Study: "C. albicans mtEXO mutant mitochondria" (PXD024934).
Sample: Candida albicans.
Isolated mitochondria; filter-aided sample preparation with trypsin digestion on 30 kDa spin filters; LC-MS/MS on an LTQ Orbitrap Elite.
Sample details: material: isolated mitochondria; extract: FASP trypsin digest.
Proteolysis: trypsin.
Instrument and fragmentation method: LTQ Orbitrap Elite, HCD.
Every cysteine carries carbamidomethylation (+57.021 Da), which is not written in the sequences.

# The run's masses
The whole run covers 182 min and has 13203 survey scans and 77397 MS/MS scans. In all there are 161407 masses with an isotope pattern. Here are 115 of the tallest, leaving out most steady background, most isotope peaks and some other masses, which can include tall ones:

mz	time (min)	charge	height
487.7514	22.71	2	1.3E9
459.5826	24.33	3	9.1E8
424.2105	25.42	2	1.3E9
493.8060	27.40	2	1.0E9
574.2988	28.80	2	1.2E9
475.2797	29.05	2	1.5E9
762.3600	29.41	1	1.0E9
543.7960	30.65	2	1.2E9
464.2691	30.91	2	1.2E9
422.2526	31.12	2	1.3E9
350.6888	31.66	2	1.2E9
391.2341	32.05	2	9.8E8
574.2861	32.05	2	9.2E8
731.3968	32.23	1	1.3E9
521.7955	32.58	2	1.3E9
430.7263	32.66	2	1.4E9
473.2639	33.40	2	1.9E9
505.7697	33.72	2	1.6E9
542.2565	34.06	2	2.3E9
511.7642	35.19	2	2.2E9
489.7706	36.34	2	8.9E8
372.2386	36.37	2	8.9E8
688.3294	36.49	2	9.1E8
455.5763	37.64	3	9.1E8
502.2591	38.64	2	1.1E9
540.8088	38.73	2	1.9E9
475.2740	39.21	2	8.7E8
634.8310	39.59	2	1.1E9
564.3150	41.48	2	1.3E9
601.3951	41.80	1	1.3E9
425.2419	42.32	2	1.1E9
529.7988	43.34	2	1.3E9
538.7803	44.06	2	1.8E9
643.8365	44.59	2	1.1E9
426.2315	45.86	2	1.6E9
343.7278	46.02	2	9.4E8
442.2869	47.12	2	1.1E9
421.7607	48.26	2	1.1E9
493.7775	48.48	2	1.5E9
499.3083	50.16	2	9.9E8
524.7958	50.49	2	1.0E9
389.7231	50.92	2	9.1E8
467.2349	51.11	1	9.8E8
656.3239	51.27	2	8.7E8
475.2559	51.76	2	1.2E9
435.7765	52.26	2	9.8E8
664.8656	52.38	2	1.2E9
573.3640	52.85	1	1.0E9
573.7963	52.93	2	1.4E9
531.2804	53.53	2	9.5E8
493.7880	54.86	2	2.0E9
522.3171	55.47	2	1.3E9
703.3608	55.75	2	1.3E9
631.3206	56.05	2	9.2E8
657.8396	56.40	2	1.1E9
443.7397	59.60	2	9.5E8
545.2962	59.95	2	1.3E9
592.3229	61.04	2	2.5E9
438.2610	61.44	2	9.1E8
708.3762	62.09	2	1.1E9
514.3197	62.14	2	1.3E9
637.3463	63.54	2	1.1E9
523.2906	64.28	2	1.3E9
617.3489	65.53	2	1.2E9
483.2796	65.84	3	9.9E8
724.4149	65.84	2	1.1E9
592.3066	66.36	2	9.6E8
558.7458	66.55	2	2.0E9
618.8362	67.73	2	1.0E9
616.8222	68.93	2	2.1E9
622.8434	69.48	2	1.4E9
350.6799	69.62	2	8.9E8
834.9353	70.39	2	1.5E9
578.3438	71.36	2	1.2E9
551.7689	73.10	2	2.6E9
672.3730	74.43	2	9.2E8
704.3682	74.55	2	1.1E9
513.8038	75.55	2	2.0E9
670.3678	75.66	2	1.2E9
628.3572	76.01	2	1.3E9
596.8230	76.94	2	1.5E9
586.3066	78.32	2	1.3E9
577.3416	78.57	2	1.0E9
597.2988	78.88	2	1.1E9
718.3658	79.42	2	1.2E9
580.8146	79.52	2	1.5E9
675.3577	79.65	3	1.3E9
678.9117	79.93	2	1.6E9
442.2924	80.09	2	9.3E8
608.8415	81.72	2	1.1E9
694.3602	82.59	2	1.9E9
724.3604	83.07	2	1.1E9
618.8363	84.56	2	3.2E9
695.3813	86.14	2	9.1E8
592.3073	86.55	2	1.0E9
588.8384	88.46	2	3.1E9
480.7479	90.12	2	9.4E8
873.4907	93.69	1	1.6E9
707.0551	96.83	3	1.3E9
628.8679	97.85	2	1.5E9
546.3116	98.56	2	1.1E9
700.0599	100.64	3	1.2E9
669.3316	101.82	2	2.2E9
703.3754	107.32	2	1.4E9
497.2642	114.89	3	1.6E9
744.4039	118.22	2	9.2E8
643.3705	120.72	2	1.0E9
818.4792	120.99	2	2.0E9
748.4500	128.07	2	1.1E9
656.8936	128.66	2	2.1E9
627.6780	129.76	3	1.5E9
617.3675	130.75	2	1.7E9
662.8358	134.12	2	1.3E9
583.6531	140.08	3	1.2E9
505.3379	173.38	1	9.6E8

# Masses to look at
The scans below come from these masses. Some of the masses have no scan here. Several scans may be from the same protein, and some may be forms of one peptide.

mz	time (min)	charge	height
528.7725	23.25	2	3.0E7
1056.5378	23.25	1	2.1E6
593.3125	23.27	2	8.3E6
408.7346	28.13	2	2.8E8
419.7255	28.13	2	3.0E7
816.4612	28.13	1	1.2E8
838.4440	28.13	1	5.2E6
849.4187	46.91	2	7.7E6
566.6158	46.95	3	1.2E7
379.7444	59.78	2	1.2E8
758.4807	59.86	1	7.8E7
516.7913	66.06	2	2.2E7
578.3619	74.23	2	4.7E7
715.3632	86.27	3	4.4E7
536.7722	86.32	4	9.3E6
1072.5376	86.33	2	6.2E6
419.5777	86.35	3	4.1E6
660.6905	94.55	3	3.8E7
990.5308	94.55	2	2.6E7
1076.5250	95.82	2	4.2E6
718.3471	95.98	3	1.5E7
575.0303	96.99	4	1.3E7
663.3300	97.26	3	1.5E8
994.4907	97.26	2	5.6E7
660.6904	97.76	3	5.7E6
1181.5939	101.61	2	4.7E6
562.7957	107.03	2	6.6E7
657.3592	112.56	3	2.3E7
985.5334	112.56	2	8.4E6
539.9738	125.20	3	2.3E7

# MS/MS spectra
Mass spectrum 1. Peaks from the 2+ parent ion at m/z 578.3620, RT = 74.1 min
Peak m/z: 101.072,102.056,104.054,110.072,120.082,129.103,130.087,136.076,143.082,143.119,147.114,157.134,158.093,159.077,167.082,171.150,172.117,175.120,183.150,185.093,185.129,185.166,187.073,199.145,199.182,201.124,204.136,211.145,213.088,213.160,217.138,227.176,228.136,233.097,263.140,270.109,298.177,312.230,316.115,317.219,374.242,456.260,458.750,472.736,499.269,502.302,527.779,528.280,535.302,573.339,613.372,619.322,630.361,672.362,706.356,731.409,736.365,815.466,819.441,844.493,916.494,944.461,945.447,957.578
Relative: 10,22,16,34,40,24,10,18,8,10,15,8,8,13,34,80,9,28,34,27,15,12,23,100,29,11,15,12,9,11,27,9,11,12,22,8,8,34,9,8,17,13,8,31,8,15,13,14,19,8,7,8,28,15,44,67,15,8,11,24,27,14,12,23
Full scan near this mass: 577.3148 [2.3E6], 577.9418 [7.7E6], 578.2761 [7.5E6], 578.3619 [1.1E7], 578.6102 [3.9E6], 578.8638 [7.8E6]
Marked peaks:
y1-H2O: 129.10
y1-NH3: 130.09
y1: 147.11
a2: 171.15
b2: 199.15
y2: 204.14
GLG internal: 228.14
b3: 312.23
y3: 317.22
y4: 374.24
y6: 502.30
y7: 573.34
y8: 630.36
y9: 731.41
y10: 844.49
y11: 957.58
Candidate: VVLITGAGAGLGK (99%)
Source protein: Peroxisomal hydratase-dehydrogenase-epimerase (FOX2, A0A1D8PJ13)

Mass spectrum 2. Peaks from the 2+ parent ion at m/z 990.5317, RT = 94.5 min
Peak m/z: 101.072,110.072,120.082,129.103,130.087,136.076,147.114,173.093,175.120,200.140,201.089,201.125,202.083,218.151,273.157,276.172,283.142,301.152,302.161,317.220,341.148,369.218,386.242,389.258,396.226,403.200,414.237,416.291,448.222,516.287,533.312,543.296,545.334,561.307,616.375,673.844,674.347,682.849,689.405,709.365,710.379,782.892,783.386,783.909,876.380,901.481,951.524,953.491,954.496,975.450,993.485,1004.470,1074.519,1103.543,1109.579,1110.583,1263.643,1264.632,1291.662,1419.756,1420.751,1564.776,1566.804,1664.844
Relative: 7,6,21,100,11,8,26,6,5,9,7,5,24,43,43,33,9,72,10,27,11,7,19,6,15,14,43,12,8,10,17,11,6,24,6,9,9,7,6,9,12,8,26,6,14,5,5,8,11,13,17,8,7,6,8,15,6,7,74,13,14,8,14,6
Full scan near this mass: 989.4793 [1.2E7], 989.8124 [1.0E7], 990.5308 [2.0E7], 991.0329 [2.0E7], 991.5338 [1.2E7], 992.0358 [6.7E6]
Marked peaks:
immonium Q: 101.07
immonium F: 120.08
y1-H2O: 129.10
y1-NH3: 130.09
y1: 147.11
TA internal: 173.09
y2-H2O: 200.14
AE internal: 201.09
y2-NH3: 201.13
b3: 202.08
y2: 218.15
a4: 273.16
FK internal: 276.17
b4-H2O: 283.14
b4: 301.15
y3: 317.22
PDQ internal: 341.15
a5: 386.24
LFK internal: 389.26
b5-H2O: 396.23
b5: 414.24
y4: 416.29
a6: 533.31
b6-H2O: 543.30
y5: 545.33
b6: 561.31
y6: 616.38
b13-H2O++: 673.84
b13-H2O++ M+1: 674.35
b13++: 682.85
b7: 689.41
b14-H2O++: 709.37
y13++: 710.38
b15++: 782.89
y14++: 783.91
b9: 901.48
y9: 951.52
b12: 1263.64
y12: 1291.66
y13: 1419.76
y13 M+1: 1420.75
b15: 1564.78
Candidate: SGGVLFKPDQSFTAEVVAK (99%)
Source protein: Peroxisomal hydratase-dehydrogenase-epimerase (FOX2, A0A1D8PJ13)

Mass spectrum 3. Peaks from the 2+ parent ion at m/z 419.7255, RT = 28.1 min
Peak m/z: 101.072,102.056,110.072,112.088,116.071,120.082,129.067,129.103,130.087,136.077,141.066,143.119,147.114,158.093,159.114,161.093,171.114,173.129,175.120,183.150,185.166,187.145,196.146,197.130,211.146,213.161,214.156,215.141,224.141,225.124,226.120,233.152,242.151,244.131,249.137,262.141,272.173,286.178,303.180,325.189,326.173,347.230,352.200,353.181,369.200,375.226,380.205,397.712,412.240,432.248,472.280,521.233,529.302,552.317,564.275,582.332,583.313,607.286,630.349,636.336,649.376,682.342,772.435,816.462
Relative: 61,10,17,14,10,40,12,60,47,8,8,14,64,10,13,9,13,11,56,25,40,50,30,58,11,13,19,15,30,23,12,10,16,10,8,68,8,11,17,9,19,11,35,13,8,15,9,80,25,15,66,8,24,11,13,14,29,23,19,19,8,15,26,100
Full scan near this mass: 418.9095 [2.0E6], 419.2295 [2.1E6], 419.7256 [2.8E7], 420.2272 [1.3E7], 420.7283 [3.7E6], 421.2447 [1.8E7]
Marked peaks:
immonium R-NH3: 112.09
y1-NH3: 158.09
y1: 175.12
a2: 187.15
b2-H2O: 197.13
b2: 215.14
b3: 286.18
y3: 303.18
y7++: 369.20
y6-NH3: 607.29
Candidate: TLAVEGAR plus a sodium ion in place of a proton (+21.982 Da), site not determined (90%)
Source protein: Peroxisomal hydratase-dehydrogenase-epimerase (FOX2, A0A1D8PJ13)

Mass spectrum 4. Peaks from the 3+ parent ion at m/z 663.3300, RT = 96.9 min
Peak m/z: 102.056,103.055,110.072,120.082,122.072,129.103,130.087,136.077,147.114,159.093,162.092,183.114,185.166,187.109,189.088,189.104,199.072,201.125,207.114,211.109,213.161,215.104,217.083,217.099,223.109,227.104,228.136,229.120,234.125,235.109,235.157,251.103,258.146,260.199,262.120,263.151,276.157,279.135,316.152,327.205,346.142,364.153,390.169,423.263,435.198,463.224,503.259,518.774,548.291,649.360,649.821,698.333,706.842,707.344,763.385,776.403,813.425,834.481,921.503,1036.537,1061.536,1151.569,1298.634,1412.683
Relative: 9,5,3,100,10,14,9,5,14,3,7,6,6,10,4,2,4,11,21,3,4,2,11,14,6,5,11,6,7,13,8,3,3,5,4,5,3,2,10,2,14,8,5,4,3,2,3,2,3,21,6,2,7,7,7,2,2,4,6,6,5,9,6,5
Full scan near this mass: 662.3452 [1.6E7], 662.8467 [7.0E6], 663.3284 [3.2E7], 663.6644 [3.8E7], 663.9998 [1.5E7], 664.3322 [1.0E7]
Marked peaks:
immonium E: 102.06
immonium F: 120.08
y1-H2O: 129.10
y1-NH3: 130.09
immonium Y: 136.08
y1: 147.11
VL-CO internal: 185.17
SE-CO internal: 189.09
SE-H2O internal: 199.07
EV-CO internal: 201.13
a2: 207.11
EV-H2O internal: 211.11
VL internal: 213.16
SE internal: 217.08
b2-H2O: 217.10
PE internal: 227.10
LN internal: 228.14
EV internal: 229.12
NF-CO internal: 234.13
b2: 235.11
y2: 260.20
NF internal: 262.12
SEV internal: 316.15
VLN internal: 327.21
b3-H2O: 346.14
b3: 364.15
PEY internal: 390.17
y3: 423.26
b4: 463.22
y9++: 518.77
y5: 649.36
y11++: 649.82
y12-NH3++: 698.33
y12++: 706.84
y12++ M+1: 707.34
y13++: 763.39
y7: 834.48
y8: 921.50
y9: 1036.54
y10: 1151.57
y11: 1298.63
y12: 1412.68
Candidate: FSEVLNFDDSGKPEYLK (99%)
Source protein: Peroxisomal hydratase-dehydrogenase-epimerase (FOX2, A0A1D8PJ13)

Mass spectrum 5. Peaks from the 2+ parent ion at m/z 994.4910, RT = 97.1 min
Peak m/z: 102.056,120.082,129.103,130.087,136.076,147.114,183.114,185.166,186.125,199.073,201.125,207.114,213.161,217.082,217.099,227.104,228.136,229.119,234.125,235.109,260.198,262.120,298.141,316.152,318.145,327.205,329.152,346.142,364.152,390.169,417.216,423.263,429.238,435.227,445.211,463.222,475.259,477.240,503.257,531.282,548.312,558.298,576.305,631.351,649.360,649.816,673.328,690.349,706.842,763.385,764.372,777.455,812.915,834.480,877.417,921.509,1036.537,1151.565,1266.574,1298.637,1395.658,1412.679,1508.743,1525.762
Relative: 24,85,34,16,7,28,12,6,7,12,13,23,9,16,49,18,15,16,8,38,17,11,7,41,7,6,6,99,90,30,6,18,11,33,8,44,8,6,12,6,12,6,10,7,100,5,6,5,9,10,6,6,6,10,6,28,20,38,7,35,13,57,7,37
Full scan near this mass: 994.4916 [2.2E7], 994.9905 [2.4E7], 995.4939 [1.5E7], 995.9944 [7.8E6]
The same neutral mass as scan 4, in a different charge state and at about the same time. Recurring here: scan 4's y8, y9, y10, y11, y11++, y12, y12++ and y13++.
Marked peaks:
immonium E: 102.06
immonium F: 120.08
y1-H2O: 129.10
y1-NH3: 130.09
immonium Y: 136.08
y1: 147.11
VL-CO internal: 185.17
GK internal: 186.13
SE-H2O internal: 199.07
EV-CO internal: 201.13
a2: 207.11
VL internal: 213.16
SE internal: 217.08
b2-H2O: 217.10
PE internal: 227.10
LN internal: 228.14
EV internal: 229.12
NF-CO internal: 234.13
b2: 235.11
y2: 260.20
NF internal: 262.12
SEV-H2O internal: 298.14
SEV internal: 316.15
VLN internal: 327.21
b3-H2O: 346.14
b3: 364.15
PEY internal: 390.17
y3: 423.26
SEVL internal: 429.24
a4: 435.23
b4-H2O: 445.21
b4: 463.22
PEYL internal: 503.26
a5: 548.31
b5-H2O: 558.30
b5: 576.31
y5-H2O: 631.35
y5: 649.36
y11++: 649.82
b6-NH3: 673.33
b6: 690.35
y12++: 706.84
y13++: 763.39
y6: 777.46
y14++: 812.92
y7: 834.48
y8: 921.51
y9: 1036.54
y10: 1151.57
y11: 1298.64
y12-NH3: 1395.66
y12: 1412.68
y13-NH3: 1508.74
y13: 1525.76
Candidate: FSEVLNFDDSGKPEYLK (99%)
Source protein: Peroxisomal hydratase-dehydrogenase-epimerase (FOX2, A0A1D8PJ13)

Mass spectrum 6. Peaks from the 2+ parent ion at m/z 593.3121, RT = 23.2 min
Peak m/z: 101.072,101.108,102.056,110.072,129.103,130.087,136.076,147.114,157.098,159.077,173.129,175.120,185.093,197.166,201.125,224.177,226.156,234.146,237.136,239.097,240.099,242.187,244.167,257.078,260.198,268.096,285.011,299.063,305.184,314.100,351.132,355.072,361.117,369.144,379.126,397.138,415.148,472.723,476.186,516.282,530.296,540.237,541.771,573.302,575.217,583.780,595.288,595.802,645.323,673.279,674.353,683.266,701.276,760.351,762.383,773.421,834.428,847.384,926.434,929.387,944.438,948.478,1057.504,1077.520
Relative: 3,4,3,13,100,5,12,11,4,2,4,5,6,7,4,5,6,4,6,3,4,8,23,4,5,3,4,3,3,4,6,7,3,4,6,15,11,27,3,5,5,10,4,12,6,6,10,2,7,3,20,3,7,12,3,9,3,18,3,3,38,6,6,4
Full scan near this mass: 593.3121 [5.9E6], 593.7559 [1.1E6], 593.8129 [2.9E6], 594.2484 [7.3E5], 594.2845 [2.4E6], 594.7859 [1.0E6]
Marked peaks:
a1: 101.11
y1-H2O: 129.10
y1-NH3: 130.09
y1: 147.11
b2-H2O: 224.18
y2-H2O: 226.16
b2: 242.19
y2: 244.17
PSN[Deamidated]D internal: 415.15
y10++: 472.72
y6: 530.30
y7: 645.32
y8: 760.35
y9: 847.38
y10-H2O: 926.43
y10: 944.44
Candidate: KLPSN[Deamidated]DASGAPK (99%)
Source protein: Peroxisomal hydratase-dehydrogenase-epimerase (FOX2, A0A1D8PJ13)

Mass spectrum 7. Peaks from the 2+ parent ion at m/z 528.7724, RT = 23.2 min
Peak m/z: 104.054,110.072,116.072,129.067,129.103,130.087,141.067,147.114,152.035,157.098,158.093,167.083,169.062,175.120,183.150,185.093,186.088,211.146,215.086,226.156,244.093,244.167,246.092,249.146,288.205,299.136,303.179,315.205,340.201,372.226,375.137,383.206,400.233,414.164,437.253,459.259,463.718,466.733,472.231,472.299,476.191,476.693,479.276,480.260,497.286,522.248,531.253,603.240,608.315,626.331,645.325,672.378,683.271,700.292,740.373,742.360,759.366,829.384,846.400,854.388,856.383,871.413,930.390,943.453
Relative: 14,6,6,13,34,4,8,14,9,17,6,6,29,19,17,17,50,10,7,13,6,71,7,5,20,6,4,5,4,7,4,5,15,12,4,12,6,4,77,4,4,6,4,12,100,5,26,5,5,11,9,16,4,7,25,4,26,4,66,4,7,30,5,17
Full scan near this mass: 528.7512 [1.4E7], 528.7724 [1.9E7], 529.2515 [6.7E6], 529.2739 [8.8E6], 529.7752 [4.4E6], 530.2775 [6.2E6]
Against scan 6, this peptide measures about 129.08 Da lighter. Recurring here: scan 6's y1, y2 and y7.
Marked peaks:
y1-H2O: 129.10
y1-NH3: 130.09
y1: 147.11
a2: 183.15
b2: 211.15
y2-H2O: 226.16
y2: 244.17
PSN internal: 299.14
y3: 315.21
y4: 372.23
PSND internal: 414.16
y5: 459.26
y10-NH3++: 463.72
y10++: 472.23
y7: 645.33
y8: 759.37
y9: 846.40
y10: 943.45
Candidate: LPSNDASGAPK (99%)
Source protein: Peroxisomal hydratase-dehydrogenase-epimerase (FOX2, A0A1D8PJ13)

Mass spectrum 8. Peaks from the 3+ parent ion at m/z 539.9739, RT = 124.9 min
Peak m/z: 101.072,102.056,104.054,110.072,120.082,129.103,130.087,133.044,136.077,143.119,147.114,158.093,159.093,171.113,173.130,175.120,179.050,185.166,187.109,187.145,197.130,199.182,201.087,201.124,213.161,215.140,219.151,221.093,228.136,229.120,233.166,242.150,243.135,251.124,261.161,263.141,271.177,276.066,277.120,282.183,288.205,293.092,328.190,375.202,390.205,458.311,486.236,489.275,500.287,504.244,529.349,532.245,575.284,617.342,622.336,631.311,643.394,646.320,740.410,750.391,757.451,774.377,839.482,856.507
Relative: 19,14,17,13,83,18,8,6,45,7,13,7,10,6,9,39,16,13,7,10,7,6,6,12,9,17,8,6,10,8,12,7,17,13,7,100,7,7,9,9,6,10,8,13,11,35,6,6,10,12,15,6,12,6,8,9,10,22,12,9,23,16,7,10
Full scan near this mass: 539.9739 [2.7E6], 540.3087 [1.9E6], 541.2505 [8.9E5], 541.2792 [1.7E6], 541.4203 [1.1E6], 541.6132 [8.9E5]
Marked peaks:
immonium Y: 136.08
y1-NH3: 158.09
y1: 175.12
b2: 221.09
AGI internal: 242.15
y2-NH3: 271.18
y2: 288.21
IDV internal: 328.19
y4: 458.31
y5: 529.35
b5-H2O: 532.25
b6-H2O: 631.31
y6: 643.39
y7-NH3: 740.41
y8-NH3: 839.48
y8: 856.51
Candidate: YGTIDVLVNNAGILR (99%)
Source protein: Peroxisomal hydratase-dehydrogenase-epimerase (FOX2, A0A1D8PJ13)
Further peaks fit a co-eluting peptide: IEFVQMVQAAEAER, 3+, precursor 540.94. Ions: b2 243.14, y3 375.20, b3 390.21, b4 489.28, y4 504.24, y5 575.28, y6 646.32, y7 774.38

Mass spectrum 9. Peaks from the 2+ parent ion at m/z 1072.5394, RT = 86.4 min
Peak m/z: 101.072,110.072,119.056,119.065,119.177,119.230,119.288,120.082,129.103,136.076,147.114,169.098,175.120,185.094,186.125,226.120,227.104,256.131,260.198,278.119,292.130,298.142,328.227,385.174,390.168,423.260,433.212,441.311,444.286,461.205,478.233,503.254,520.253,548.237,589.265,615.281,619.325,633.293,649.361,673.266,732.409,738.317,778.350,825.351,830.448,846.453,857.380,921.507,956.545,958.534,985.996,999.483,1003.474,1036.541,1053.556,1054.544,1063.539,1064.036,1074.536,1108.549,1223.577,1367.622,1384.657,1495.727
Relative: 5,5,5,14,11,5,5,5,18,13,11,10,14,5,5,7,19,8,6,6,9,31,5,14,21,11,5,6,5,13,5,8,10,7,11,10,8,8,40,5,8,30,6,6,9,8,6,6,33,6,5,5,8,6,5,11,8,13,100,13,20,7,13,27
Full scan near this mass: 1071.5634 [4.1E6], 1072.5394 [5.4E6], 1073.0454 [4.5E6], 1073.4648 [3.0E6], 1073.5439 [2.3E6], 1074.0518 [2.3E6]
Compared with scan 4, the neutral mass is about 156.10 Da heavier. Shared peaks include scan 4's y1, y2, y3, y5, y8 and y9. Shifted by that mass: scan 4's b3 to 520.25 (b4 here), b4 to 619.33 (b5 here).
Marked peaks:
immonium F: 120.08
y1-H2O: 129.10
immonium Y: 136.08
y1: 147.11
y2: 260.20
PEY internal: 390.17
y3: 423.26
PEYL internal: 503.25
b4: 520.25
b5: 619.33
y5: 649.36
b6: 732.41
b7: 846.45
y8: 921.51
b17++: 999.48
y9: 1036.54
precursor-H2O++: 1063.54
precursor-NH3++: 1064.04
b9: 1108.55
b10: 1223.58
b12: 1367.62
b13: 1495.73
Candidate: RFSEVLNFDDSGKPEYLK (99%)
Source protein: Peroxisomal hydratase-dehydrogenase-epimerase (FOX2, A0A1D8PJ13)

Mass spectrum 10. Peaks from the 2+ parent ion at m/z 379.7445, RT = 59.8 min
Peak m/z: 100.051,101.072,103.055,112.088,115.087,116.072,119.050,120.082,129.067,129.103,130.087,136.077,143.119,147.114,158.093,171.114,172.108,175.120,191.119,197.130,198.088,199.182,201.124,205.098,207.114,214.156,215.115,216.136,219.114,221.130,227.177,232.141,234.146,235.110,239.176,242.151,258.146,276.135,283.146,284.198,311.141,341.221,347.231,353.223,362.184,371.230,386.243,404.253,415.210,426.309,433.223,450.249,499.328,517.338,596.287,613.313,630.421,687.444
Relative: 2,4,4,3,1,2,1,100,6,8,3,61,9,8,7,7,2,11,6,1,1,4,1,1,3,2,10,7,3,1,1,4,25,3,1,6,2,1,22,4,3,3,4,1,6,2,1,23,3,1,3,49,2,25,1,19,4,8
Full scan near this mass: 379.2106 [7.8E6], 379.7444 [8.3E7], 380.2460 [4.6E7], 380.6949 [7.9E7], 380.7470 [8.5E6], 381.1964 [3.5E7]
Marked peaks:
a2: 101.07
b2: 129.07
y1-H2O: 129.10
y1-NH3: 130.09
y1: 147.11
a3: 214.16
y2-H2O: 216.14
y2: 234.15
b3: 242.15
GLS internal: 258.15
GIL internal: 284.20
GILG internal: 341.22
y3: 347.23
precursor-NH3++: 371.23
y4-H2O: 386.24
y4: 404.25
y5-H2O: 499.33
y5: 517.34
y6: 630.42
y7: 687.44
Candidate: AGILGLSK (99%)
Source protein: Peroxisomal hydratase-dehydrogenase-epimerase (FOX2, A0A1D8PJ13)

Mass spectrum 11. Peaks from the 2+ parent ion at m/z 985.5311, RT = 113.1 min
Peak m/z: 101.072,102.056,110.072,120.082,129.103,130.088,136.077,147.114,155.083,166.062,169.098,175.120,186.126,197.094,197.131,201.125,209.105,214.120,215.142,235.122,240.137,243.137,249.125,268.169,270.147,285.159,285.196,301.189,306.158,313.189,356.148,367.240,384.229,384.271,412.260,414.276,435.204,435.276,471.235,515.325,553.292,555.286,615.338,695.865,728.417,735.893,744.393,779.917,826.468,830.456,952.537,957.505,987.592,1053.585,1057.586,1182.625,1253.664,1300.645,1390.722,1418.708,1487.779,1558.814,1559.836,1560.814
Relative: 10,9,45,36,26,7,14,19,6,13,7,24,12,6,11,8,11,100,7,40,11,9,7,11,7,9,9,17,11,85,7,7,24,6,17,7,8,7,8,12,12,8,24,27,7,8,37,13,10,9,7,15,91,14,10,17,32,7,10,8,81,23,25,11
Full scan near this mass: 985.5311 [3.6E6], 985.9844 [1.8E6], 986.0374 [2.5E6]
Marked peaks:
immonium E: 102.06
immonium H: 110.07
immonium F: 120.08
AP internal: 169.10
y1: 175.12
a2: 186.13
b2-NH3: 197.09
TL-H2O internal: 197.13
HA internal: 209.11
b2: 214.12
TL internal: 215.14
PH internal: 235.12
VAP internal: 268.17
a3: 285.20
APH internal: 306.16
b3: 313.19
VVAP internal: 367.24
NVVA internal: 384.23
b4: 412.26
PHAE internal: 435.20
y3: 435.28
y12++: 695.87
y13++: 744.39
y14++: 779.92
y8: 952.54
y9: 1053.59
y10: 1182.63
y11: 1253.66
y12: 1390.72
y13: 1487.78
y14: 1558.81
Candidate: VNVVAPHAETAMTLTIFR (99%)
Source protein: Peroxisomal hydratase-dehydrogenase-epimerase (FOX2, A0A1D8PJ13)

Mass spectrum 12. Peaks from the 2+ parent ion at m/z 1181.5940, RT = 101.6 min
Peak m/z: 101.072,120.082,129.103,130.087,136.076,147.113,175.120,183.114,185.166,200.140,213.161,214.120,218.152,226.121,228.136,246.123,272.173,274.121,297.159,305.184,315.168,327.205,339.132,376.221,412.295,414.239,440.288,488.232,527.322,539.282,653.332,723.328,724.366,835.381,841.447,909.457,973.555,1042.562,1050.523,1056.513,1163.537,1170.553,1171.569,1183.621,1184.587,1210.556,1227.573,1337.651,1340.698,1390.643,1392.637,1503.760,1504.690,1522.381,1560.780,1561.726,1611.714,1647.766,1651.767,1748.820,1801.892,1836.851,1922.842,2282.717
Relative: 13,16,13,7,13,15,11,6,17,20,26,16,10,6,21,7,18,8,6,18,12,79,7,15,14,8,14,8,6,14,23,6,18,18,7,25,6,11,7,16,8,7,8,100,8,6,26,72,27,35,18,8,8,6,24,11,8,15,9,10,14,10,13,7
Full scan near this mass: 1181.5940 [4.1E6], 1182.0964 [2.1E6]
Marked peaks:
immonium Q: 101.07
immonium F: 120.08
y1-H2O: 129.10
y1-NH3: 130.09
immonium Y: 136.08
y1: 147.11
a2: 185.17
y2-H2O: 200.14
b2: 213.16
VN internal: 214.12
y2: 218.15
NI internal: 228.14
NIS-H2O internal: 297.16
y3: 305.18
NIS internal: 315.17
b3: 327.21
y4: 376.22
a4: 412.30
VNIS internal: 414.24
b4: 440.29
b5: 527.32
y5: 539.28
y6: 653.33
y7: 724.37
y8-NH3: 835.38
b9-H2O: 841.45
y9: 909.46
y10: 1056.51
y11: 1170.55
y12-NH3: 1210.56
y12: 1227.57
y13: 1390.64
y16: 1647.77
y17: 1748.82
Candidate: IVNISSTSGIYGNFGQANYASAK (99%)
Source protein: Peroxisomal hydratase-dehydrogenase-epimerase (FOX2, A0A1D8PJ13)

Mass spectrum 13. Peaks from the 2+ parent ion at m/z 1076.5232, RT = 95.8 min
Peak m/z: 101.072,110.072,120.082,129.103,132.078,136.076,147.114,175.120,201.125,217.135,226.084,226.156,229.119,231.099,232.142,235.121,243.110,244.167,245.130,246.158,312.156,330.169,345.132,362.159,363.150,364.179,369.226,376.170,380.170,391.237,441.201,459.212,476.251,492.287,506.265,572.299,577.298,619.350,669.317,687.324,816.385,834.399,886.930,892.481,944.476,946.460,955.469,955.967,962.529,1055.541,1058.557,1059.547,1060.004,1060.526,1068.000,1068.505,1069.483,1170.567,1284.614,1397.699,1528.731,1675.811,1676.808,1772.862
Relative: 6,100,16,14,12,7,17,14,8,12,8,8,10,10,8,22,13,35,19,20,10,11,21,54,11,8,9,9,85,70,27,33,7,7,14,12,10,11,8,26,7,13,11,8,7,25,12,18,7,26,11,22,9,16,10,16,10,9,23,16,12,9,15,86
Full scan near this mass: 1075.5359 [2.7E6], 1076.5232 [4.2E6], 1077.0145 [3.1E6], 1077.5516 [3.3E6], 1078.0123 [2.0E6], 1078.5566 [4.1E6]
Marked peaks:
immonium Q: 101.07
immonium H: 110.07
immonium F: 120.08
immonium Y: 136.08
y1: 175.12
PF-CO internal: 217.14
b2-NH3: 226.08
TE internal: 231.10
HP internal: 235.12
b2: 243.11
PF internal: 245.13
y2: 246.16
b3-H2O: 362.16
PFM internal: 376.17
b3: 380.17
b4-H2O: 459.21
y4: 476.25
y5: 577.30
y15++: 886.93
y8: 892.48
y16-H2O++: 946.46
y16++: 955.47
y16++ M+1: 955.97
y9: 1055.54
precursor-NH3++: 1068.00
precursor-NH3++ M+1: 1068.51
y10: 1170.57
y11: 1284.61
y12: 1397.70
y13: 1528.73
y14: 1675.81
y14 M+1: 1676.81
y15: 1772.86
Candidate: NQHPFMLNDYTTLTTEAR (90%)
Source protein: Peroxisomal hydratase-dehydrogenase-epimerase (FOX2, A0A1D8PJ13)

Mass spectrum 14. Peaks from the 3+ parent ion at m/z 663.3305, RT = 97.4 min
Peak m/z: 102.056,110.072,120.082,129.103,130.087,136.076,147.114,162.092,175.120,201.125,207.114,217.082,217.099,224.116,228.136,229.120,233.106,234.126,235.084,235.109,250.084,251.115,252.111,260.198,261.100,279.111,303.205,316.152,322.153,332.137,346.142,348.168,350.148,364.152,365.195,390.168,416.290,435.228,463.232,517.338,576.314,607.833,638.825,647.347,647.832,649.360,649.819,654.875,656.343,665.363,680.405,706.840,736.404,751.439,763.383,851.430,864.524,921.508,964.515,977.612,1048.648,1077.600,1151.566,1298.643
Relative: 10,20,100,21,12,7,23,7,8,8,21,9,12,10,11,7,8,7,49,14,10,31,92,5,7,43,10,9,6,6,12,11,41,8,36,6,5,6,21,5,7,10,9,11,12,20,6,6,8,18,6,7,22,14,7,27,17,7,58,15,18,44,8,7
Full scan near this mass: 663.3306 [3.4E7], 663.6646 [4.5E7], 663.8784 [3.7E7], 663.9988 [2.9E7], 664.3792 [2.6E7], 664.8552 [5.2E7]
Same precursor as scan 4. The peaks in common include scan 4's y2, y5, y8, y10, y11, y11++, y12++ and y13++.
Marked peaks:
immonium E: 102.06
immonium F: 120.08
y1-H2O: 129.10
y1-NH3: 130.09
immonium Y: 136.08
y1: 147.11
a2: 207.11
b2-H2O: 217.10
b2: 235.11
y2: 260.20
SEV internal: 316.15
b3-H2O: 346.14
b3: 364.15
PEY internal: 390.17
y5: 649.36
y11++: 649.82
y12++: 706.84
y13++: 763.38
y8: 921.51
y10: 1151.57
y11: 1298.64
Candidate: FSEVLNFDDSGKPEYLK (99%)
Source protein: Peroxisomal hydratase-dehydrogenase-epimerase (FOX2, A0A1D8PJ13)

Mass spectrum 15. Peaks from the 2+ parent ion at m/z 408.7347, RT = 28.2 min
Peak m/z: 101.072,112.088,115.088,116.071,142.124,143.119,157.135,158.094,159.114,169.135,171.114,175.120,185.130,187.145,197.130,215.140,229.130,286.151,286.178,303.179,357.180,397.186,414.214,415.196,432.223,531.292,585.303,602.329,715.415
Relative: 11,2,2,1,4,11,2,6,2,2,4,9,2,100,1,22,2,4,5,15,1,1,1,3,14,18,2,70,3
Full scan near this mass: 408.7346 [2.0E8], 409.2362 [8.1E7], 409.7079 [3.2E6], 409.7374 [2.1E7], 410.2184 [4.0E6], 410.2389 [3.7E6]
Compared with scan 3, the neutral mass is about 21.98 Da lighter. Recurring here: that scan's b2, b3, y1 and y3.
Marked peaks:
immonium R-NH3: 112.09
AV-CO internal: 143.12
LA-CO internal: 157.14
y1-NH3: 158.09
AV internal: 171.11
y1: 175.12
LA internal: 185.13
a2: 187.15
b2-H2O: 197.13
b2: 215.14
y2-NH3: 229.13
y3-NH3: 286.15
b3: 286.18
y3: 303.18
AVEG internal: 357.18
y4-H2O: 414.21
y4-NH3: 415.20
y4: 432.22
y5: 531.29
y6-NH3: 585.30
y6: 602.33
y7: 715.42
Candidate: TLAVEGAR (99%)
Source protein: Peroxisomal hydratase-dehydrogenase-epimerase (FOX2, A0A1D8PJ13)

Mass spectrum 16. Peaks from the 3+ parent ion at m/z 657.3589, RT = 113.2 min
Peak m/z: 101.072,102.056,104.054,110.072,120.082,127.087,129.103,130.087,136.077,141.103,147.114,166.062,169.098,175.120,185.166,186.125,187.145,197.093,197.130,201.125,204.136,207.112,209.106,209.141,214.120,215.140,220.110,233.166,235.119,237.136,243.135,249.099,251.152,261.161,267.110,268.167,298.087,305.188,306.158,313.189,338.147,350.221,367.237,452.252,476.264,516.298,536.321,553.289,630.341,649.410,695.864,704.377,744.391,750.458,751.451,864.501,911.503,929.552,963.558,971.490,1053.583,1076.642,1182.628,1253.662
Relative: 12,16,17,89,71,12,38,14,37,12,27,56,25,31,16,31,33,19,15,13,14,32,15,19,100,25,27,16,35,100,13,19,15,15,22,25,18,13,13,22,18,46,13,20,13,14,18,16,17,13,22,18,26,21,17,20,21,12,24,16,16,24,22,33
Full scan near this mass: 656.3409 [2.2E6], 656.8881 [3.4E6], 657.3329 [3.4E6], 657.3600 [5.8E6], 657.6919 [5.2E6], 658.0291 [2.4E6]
The same neutral mass as scan 11, at another charge and at about the same time. The peaks in common include scan 11's b2, b3, y1, y9, y10, y11, y12++ and y13++.
Marked peaks:
immonium E: 102.06
immonium M: 104.05
immonium H: 110.07
immonium F: 120.08
y1: 175.12
a2: 186.13
b2-NH3: 197.09
b2: 214.12
VAP internal: 268.17
APH internal: 306.16
b3: 313.19
HAE internal: 338.15
VVAP internal: 367.24
y4: 536.32
y5: 649.41
y12++: 695.86
y13++: 744.39
y6: 750.46
y9: 1053.58
y10: 1182.63
y11: 1253.66
Candidate: VNVVAPHAETAMTLTIFR (99%)
Source protein: Peroxisomal hydratase-dehydrogenase-epimerase (FOX2, A0A1D8PJ13)

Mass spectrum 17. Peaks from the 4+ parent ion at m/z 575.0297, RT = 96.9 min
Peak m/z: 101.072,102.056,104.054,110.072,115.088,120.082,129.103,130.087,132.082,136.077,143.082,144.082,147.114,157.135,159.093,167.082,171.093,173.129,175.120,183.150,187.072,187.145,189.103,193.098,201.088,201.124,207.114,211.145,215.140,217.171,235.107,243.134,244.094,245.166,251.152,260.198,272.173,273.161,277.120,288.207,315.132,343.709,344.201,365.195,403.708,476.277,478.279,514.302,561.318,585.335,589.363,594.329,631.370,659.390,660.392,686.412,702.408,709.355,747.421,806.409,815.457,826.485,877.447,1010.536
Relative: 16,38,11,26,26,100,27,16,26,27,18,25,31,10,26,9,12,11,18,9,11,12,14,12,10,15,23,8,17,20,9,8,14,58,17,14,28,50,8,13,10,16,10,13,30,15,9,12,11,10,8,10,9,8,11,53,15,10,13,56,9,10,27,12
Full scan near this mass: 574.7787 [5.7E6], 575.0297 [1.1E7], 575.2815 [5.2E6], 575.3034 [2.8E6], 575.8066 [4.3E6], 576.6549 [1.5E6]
Marked peaks:
immonium Q: 101.07
immonium E: 102.06
immonium H: 110.07
a2: 115.09
y1-H2O: 129.10
y1-NH3: 130.09
b2: 143.08
y1: 147.11
immonium W: 159.09
y3++: 187.15
y2: 260.20
y5: 631.37
y6: 702.41
Candidate: AAGGEAWADQHDVASQAEEIIK selected as M+1 (90%)
Source protein: Peroxisomal hydratase-dehydrogenase-epimerase (FOX2, A0A1D8PJ13)

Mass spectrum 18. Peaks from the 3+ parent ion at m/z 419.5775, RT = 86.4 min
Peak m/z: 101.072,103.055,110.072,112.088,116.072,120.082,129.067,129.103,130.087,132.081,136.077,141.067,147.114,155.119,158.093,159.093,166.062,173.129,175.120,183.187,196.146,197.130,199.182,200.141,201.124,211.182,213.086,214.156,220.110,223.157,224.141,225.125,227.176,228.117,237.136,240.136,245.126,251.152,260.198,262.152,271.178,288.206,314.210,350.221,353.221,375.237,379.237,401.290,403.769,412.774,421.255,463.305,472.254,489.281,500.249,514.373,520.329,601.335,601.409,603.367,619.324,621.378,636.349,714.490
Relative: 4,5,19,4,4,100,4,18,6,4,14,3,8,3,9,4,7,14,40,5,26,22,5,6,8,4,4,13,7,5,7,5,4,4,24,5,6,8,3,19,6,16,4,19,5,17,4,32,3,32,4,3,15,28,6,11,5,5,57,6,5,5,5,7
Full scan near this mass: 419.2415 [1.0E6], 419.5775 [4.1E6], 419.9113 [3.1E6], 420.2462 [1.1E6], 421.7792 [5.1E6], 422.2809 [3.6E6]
Marked peaks:
immonium H: 110.07
immonium R-NH3: 112.09
immonium F: 120.08
y1-NH3: 158.09
LS-CO internal: 173.13
y1: 175.12
LL-CO internal: 199.18
LS internal: 201.12
HL-CO internal: 223.16
LL internal: 227.18
b2: 237.14
y2-NH3: 245.13
HL internal: 251.15
y2: 262.15
b3: 350.22
y3: 375.24
HLLG internal: 421.26
b4: 463.31
y4-NH3: 472.25
y4: 489.28
b5: 520.33
b6-H2O: 603.37
y5-NH3: 619.32
b6: 621.38
y5: 636.35
Candidate: VHLLGTFNLSR (99%)
Source protein: Peroxisomal hydratase-dehydrogenase-epimerase (FOX2, A0A1D8PJ13)

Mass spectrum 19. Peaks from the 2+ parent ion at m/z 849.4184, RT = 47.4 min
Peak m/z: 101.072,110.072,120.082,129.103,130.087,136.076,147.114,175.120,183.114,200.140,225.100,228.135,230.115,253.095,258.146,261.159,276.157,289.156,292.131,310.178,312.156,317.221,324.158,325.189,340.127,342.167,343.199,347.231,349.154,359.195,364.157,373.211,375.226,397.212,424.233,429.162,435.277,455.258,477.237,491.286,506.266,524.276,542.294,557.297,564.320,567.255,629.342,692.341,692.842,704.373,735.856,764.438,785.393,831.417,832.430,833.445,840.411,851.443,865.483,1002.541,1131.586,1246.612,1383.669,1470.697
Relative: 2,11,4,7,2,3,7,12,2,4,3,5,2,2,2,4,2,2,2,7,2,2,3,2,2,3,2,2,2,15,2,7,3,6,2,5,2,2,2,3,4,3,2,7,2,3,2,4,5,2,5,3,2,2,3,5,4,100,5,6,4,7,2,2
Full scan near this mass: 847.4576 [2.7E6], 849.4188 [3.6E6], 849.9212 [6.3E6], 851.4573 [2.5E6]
Marked peaks:
a2: 101.07
immonium H: 110.07
immonium F: 120.08
y1: 175.12
a3: 200.14
b3: 228.14
AVS internal: 258.15
SHD internal: 340.13
y3: 435.28
TVEF internal: 477.24
y9-H2O++: 557.30
y4: 564.32
b6: 567.26
y11++: 692.34
y11++ M+1: 692.84
y12++: 735.86
y6: 764.44
y13++: 785.39
precursor-H2O++: 840.41
y7: 865.48
y8: 1002.54
y9: 1131.59
y10: 1246.61
y11: 1383.67
y12: 1470.70
Candidate: GAVSHDEHTTVEFIR (99%)
Source protein: Peroxisomal hydratase-dehydrogenase-epimerase (FOX2, A0A1D8PJ13)

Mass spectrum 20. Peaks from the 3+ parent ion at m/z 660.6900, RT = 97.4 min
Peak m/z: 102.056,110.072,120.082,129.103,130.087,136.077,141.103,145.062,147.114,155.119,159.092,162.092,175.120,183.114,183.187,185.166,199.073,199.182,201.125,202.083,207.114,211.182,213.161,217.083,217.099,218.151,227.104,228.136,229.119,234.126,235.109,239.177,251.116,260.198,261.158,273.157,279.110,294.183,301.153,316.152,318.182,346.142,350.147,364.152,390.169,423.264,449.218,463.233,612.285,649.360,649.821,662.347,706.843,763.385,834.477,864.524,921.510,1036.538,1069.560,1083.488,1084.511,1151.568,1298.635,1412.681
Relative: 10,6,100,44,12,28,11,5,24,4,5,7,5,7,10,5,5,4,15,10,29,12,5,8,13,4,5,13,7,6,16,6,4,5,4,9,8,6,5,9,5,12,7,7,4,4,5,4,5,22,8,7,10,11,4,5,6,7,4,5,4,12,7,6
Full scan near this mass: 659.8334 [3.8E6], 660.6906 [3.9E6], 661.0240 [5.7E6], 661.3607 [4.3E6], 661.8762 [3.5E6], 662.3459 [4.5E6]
Same neutral mass as scan 2, at another charge, but 3 min later. Shared peaks include that scan's b3, b4, y1 and y2.
Marked peaks:
immonium E: 102.06
immonium F: 120.08
y1-H2O: 129.10
y1-NH3: 130.09
b2: 145.06
y1: 147.11
y2-NH3: 201.13
b3: 202.08
y2: 218.15
a4: 273.16
b4: 301.15
Candidate: SGGVLFKPDQSFTAEVVAK (90%)
Source protein: Peroxisomal hydratase-dehydrogenase-epimerase (FOX2, A0A1D8PJ13)

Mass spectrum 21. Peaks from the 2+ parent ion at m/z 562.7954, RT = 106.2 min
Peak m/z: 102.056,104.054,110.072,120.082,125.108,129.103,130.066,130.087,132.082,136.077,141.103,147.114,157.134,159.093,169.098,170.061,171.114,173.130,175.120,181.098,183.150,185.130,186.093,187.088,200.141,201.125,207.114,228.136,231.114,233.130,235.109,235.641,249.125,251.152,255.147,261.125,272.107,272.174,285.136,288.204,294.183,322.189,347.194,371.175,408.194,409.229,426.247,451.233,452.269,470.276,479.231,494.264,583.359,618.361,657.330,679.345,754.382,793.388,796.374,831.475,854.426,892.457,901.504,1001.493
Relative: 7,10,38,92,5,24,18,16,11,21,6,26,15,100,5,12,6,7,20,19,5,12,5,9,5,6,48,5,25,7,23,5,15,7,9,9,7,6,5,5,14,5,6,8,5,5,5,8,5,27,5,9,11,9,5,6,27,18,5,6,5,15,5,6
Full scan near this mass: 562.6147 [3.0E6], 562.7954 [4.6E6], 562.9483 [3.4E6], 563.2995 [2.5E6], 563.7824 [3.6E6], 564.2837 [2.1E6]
Marked peaks:
immonium E: 102.06
immonium F: 120.08
y1-H2O: 129.10
y1-NH3: 130.09
immonium Y: 136.08
y1: 147.11
a2: 157.13
immonium W: 159.09
b2: 185.13
y3: 347.19
PYF internal: 408.19
PYFA internal: 479.23
y4: 494.26
y5: 657.33
y6: 754.38
Candidate: LAWPYFAEK (99%)
Source protein: Peroxisomal hydratase-dehydrogenase-epimerase (FOX2, A0A1D8PJ13)

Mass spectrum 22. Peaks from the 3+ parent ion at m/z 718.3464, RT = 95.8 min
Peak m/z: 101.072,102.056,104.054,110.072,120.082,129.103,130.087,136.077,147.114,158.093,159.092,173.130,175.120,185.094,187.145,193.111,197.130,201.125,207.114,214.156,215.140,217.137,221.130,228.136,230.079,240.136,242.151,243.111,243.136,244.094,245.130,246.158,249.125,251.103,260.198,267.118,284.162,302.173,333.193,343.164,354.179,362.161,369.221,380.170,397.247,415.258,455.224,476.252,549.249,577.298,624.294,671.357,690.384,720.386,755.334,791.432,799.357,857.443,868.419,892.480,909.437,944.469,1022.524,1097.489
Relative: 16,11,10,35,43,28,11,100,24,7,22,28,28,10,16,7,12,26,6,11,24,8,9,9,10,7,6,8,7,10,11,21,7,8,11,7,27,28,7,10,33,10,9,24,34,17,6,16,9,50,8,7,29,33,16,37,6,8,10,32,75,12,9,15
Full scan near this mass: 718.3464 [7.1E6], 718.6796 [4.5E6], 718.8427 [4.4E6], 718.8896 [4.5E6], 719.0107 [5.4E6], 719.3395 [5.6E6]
Marked peaks:
immonium Q: 101.07
immonium E: 102.06
immonium M: 104.05
immonium H: 110.07
immonium F: 120.08
immonium Y: 136.08
y1-NH3: 158.09
y1: 175.12
TL-CO internal: 187.15
TL-H2O internal: 197.13
TL internal: 215.14
PF-CO internal: 217.14
LN internal: 228.14
ND internal: 230.08
b2: 243.11
PF internal: 245.13
y2: 246.16
LND internal: 343.16
b3-H2O: 362.16
b3: 380.17
y4: 476.25
b9++: 549.25
y5: 577.30
b5: 624.29
y6: 690.38
b6: 755.33
y7: 791.43
b7: 868.42
y8: 892.48
b9: 1097.49
Candidate: NQHPFMLNDYTTLTTEAR selected as M+1 (99%)
Source protein: Peroxisomal hydratase-dehydrogenase-epimerase (FOX2, A0A1D8PJ13)

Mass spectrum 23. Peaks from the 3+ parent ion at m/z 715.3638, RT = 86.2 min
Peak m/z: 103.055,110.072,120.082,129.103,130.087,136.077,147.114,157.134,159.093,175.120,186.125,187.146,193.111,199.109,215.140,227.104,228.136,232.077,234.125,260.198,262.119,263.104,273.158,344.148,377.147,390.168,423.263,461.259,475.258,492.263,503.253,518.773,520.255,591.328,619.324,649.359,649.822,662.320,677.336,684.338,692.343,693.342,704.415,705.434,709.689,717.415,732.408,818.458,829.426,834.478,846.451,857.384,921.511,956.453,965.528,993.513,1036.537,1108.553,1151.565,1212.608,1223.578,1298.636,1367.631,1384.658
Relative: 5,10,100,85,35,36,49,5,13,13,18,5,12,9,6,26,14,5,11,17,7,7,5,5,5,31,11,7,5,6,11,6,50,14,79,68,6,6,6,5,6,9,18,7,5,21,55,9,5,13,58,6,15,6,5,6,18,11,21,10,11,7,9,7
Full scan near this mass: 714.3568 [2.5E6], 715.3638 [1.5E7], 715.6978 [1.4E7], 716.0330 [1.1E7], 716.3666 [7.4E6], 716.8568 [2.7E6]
Same neutral mass as scan 9, at another charge and at about the same time. Recurring here: that scan's b10, b12, y1, y2, y3, y5, y8 and y9.
Marked peaks:
immonium F: 120.08
y1-H2O: 129.10
y1-NH3: 130.09
immonium Y: 136.08
y1: 147.11
GK internal: 186.13
PE-CO internal: 199.11
PE internal: 227.10
LN internal: 228.14
NF-CO internal: 234.13
y2: 260.20
NF internal: 262.12
FD internal: 263.10
SGK internal: 273.16
NFD internal: 377.15
PEY internal: 390.17
y3: 423.26
y8++: 461.26
a4: 492.26
PEYL internal: 503.25
y9++: 518.77
b4: 520.26
a5: 591.33
b5: 619.32
y5: 649.36
y11++: 649.82
a6: 704.42
precursor-NH3+++: 709.69
b6: 732.41
a7: 818.46
b7-NH3: 829.43
y7: 834.48
b7: 846.45
y8: 921.51
a8: 965.53
b8: 993.51
y9: 1036.54
b9: 1108.55
y10: 1151.57
b10: 1223.58
y11: 1298.64
b12: 1367.63
Candidate: RFSEVLNFDDSGKPEYLK (99%)
Source protein: Peroxisomal hydratase-dehydrogenase-epimerase (FOX2, A0A1D8PJ13)

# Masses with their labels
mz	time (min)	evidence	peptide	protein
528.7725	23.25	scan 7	LPSNDASGAPK	FOX2
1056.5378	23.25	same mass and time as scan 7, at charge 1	LPSNDASGAPK	FOX2
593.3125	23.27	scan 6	KLPSN[Deamidated]DASGAPK	FOX2
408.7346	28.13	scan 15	TLAVEGAR	FOX2
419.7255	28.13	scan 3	TLAVEGAR, carrying a sodium ion in place of a proton (+21.982 Da) at an undetermined site	FOX2
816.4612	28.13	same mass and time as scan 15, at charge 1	TLAVEGAR	FOX2
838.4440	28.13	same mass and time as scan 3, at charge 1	TLAVEGAR with a sodium ion in place of a proton (+21.982 Da) (unlocalised)	FOX2
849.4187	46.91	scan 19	GAVSHDEHTTVEFIR	FOX2
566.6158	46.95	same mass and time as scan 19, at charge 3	GAVSHDEHTTVEFIR	FOX2
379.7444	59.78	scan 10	AGILGLSK	FOX2
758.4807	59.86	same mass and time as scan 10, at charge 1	AGILGLSK	FOX2
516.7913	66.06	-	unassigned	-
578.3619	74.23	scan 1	VVLITGAGAGLGK	FOX2
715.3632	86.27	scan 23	RFSEVLNFDDSGKPEYLK	FOX2
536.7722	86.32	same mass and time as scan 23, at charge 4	RFSEVLNFDDSGKPEYLK	FOX2
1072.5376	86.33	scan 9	RFSEVLNFDDSGKPEYLK	FOX2
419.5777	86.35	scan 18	VHLLGTFNLSR	FOX2
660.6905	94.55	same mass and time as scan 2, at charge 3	SGGVLFKPDQSFTAEVVAK	FOX2
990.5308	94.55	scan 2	SGGVLFKPDQSFTAEVVAK	FOX2
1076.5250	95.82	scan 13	NQHPFMLNDYTTLTTEAR	FOX2
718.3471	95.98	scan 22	NQHPFMLNDYTTLTTEAR selected as M+1	FOX2
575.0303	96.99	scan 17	AAGGEAWADQHDVASQAEEIIK selected as M+1	FOX2
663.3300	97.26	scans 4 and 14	FSEVLNFDDSGKPEYLK	FOX2
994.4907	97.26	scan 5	FSEVLNFDDSGKPEYLK	FOX2
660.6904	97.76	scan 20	SGGVLFKPDQSFTAEVVAK	FOX2
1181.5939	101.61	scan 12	IVNISSTSGIYGNFGQANYASAK	FOX2
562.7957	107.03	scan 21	LAWPYFAEK	FOX2
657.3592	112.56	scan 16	VNVVAPHAETAMTLTIFR	FOX2
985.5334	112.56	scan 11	VNVVAPHAETAMTLTIFR	FOX2
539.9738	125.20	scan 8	YGTIDVLVNNAGILR	FOX2

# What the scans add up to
- Scans 1, 2, 3, 4, 5, 6, 7, 8, 9, 10, 11, 12, 13, 14, 15, 16, 17, 18, 19, 20, 21, 22 and 23: 16 peptides of Peroxisomal hydratase-dehydrogenase-epimerase (FOX2, A0A1D8PJ13). These scans cover residues 251-317, 324-336, 366-387, 393-407, 425-444, 449-487, 492-509 and 557-571 of its 906 residues.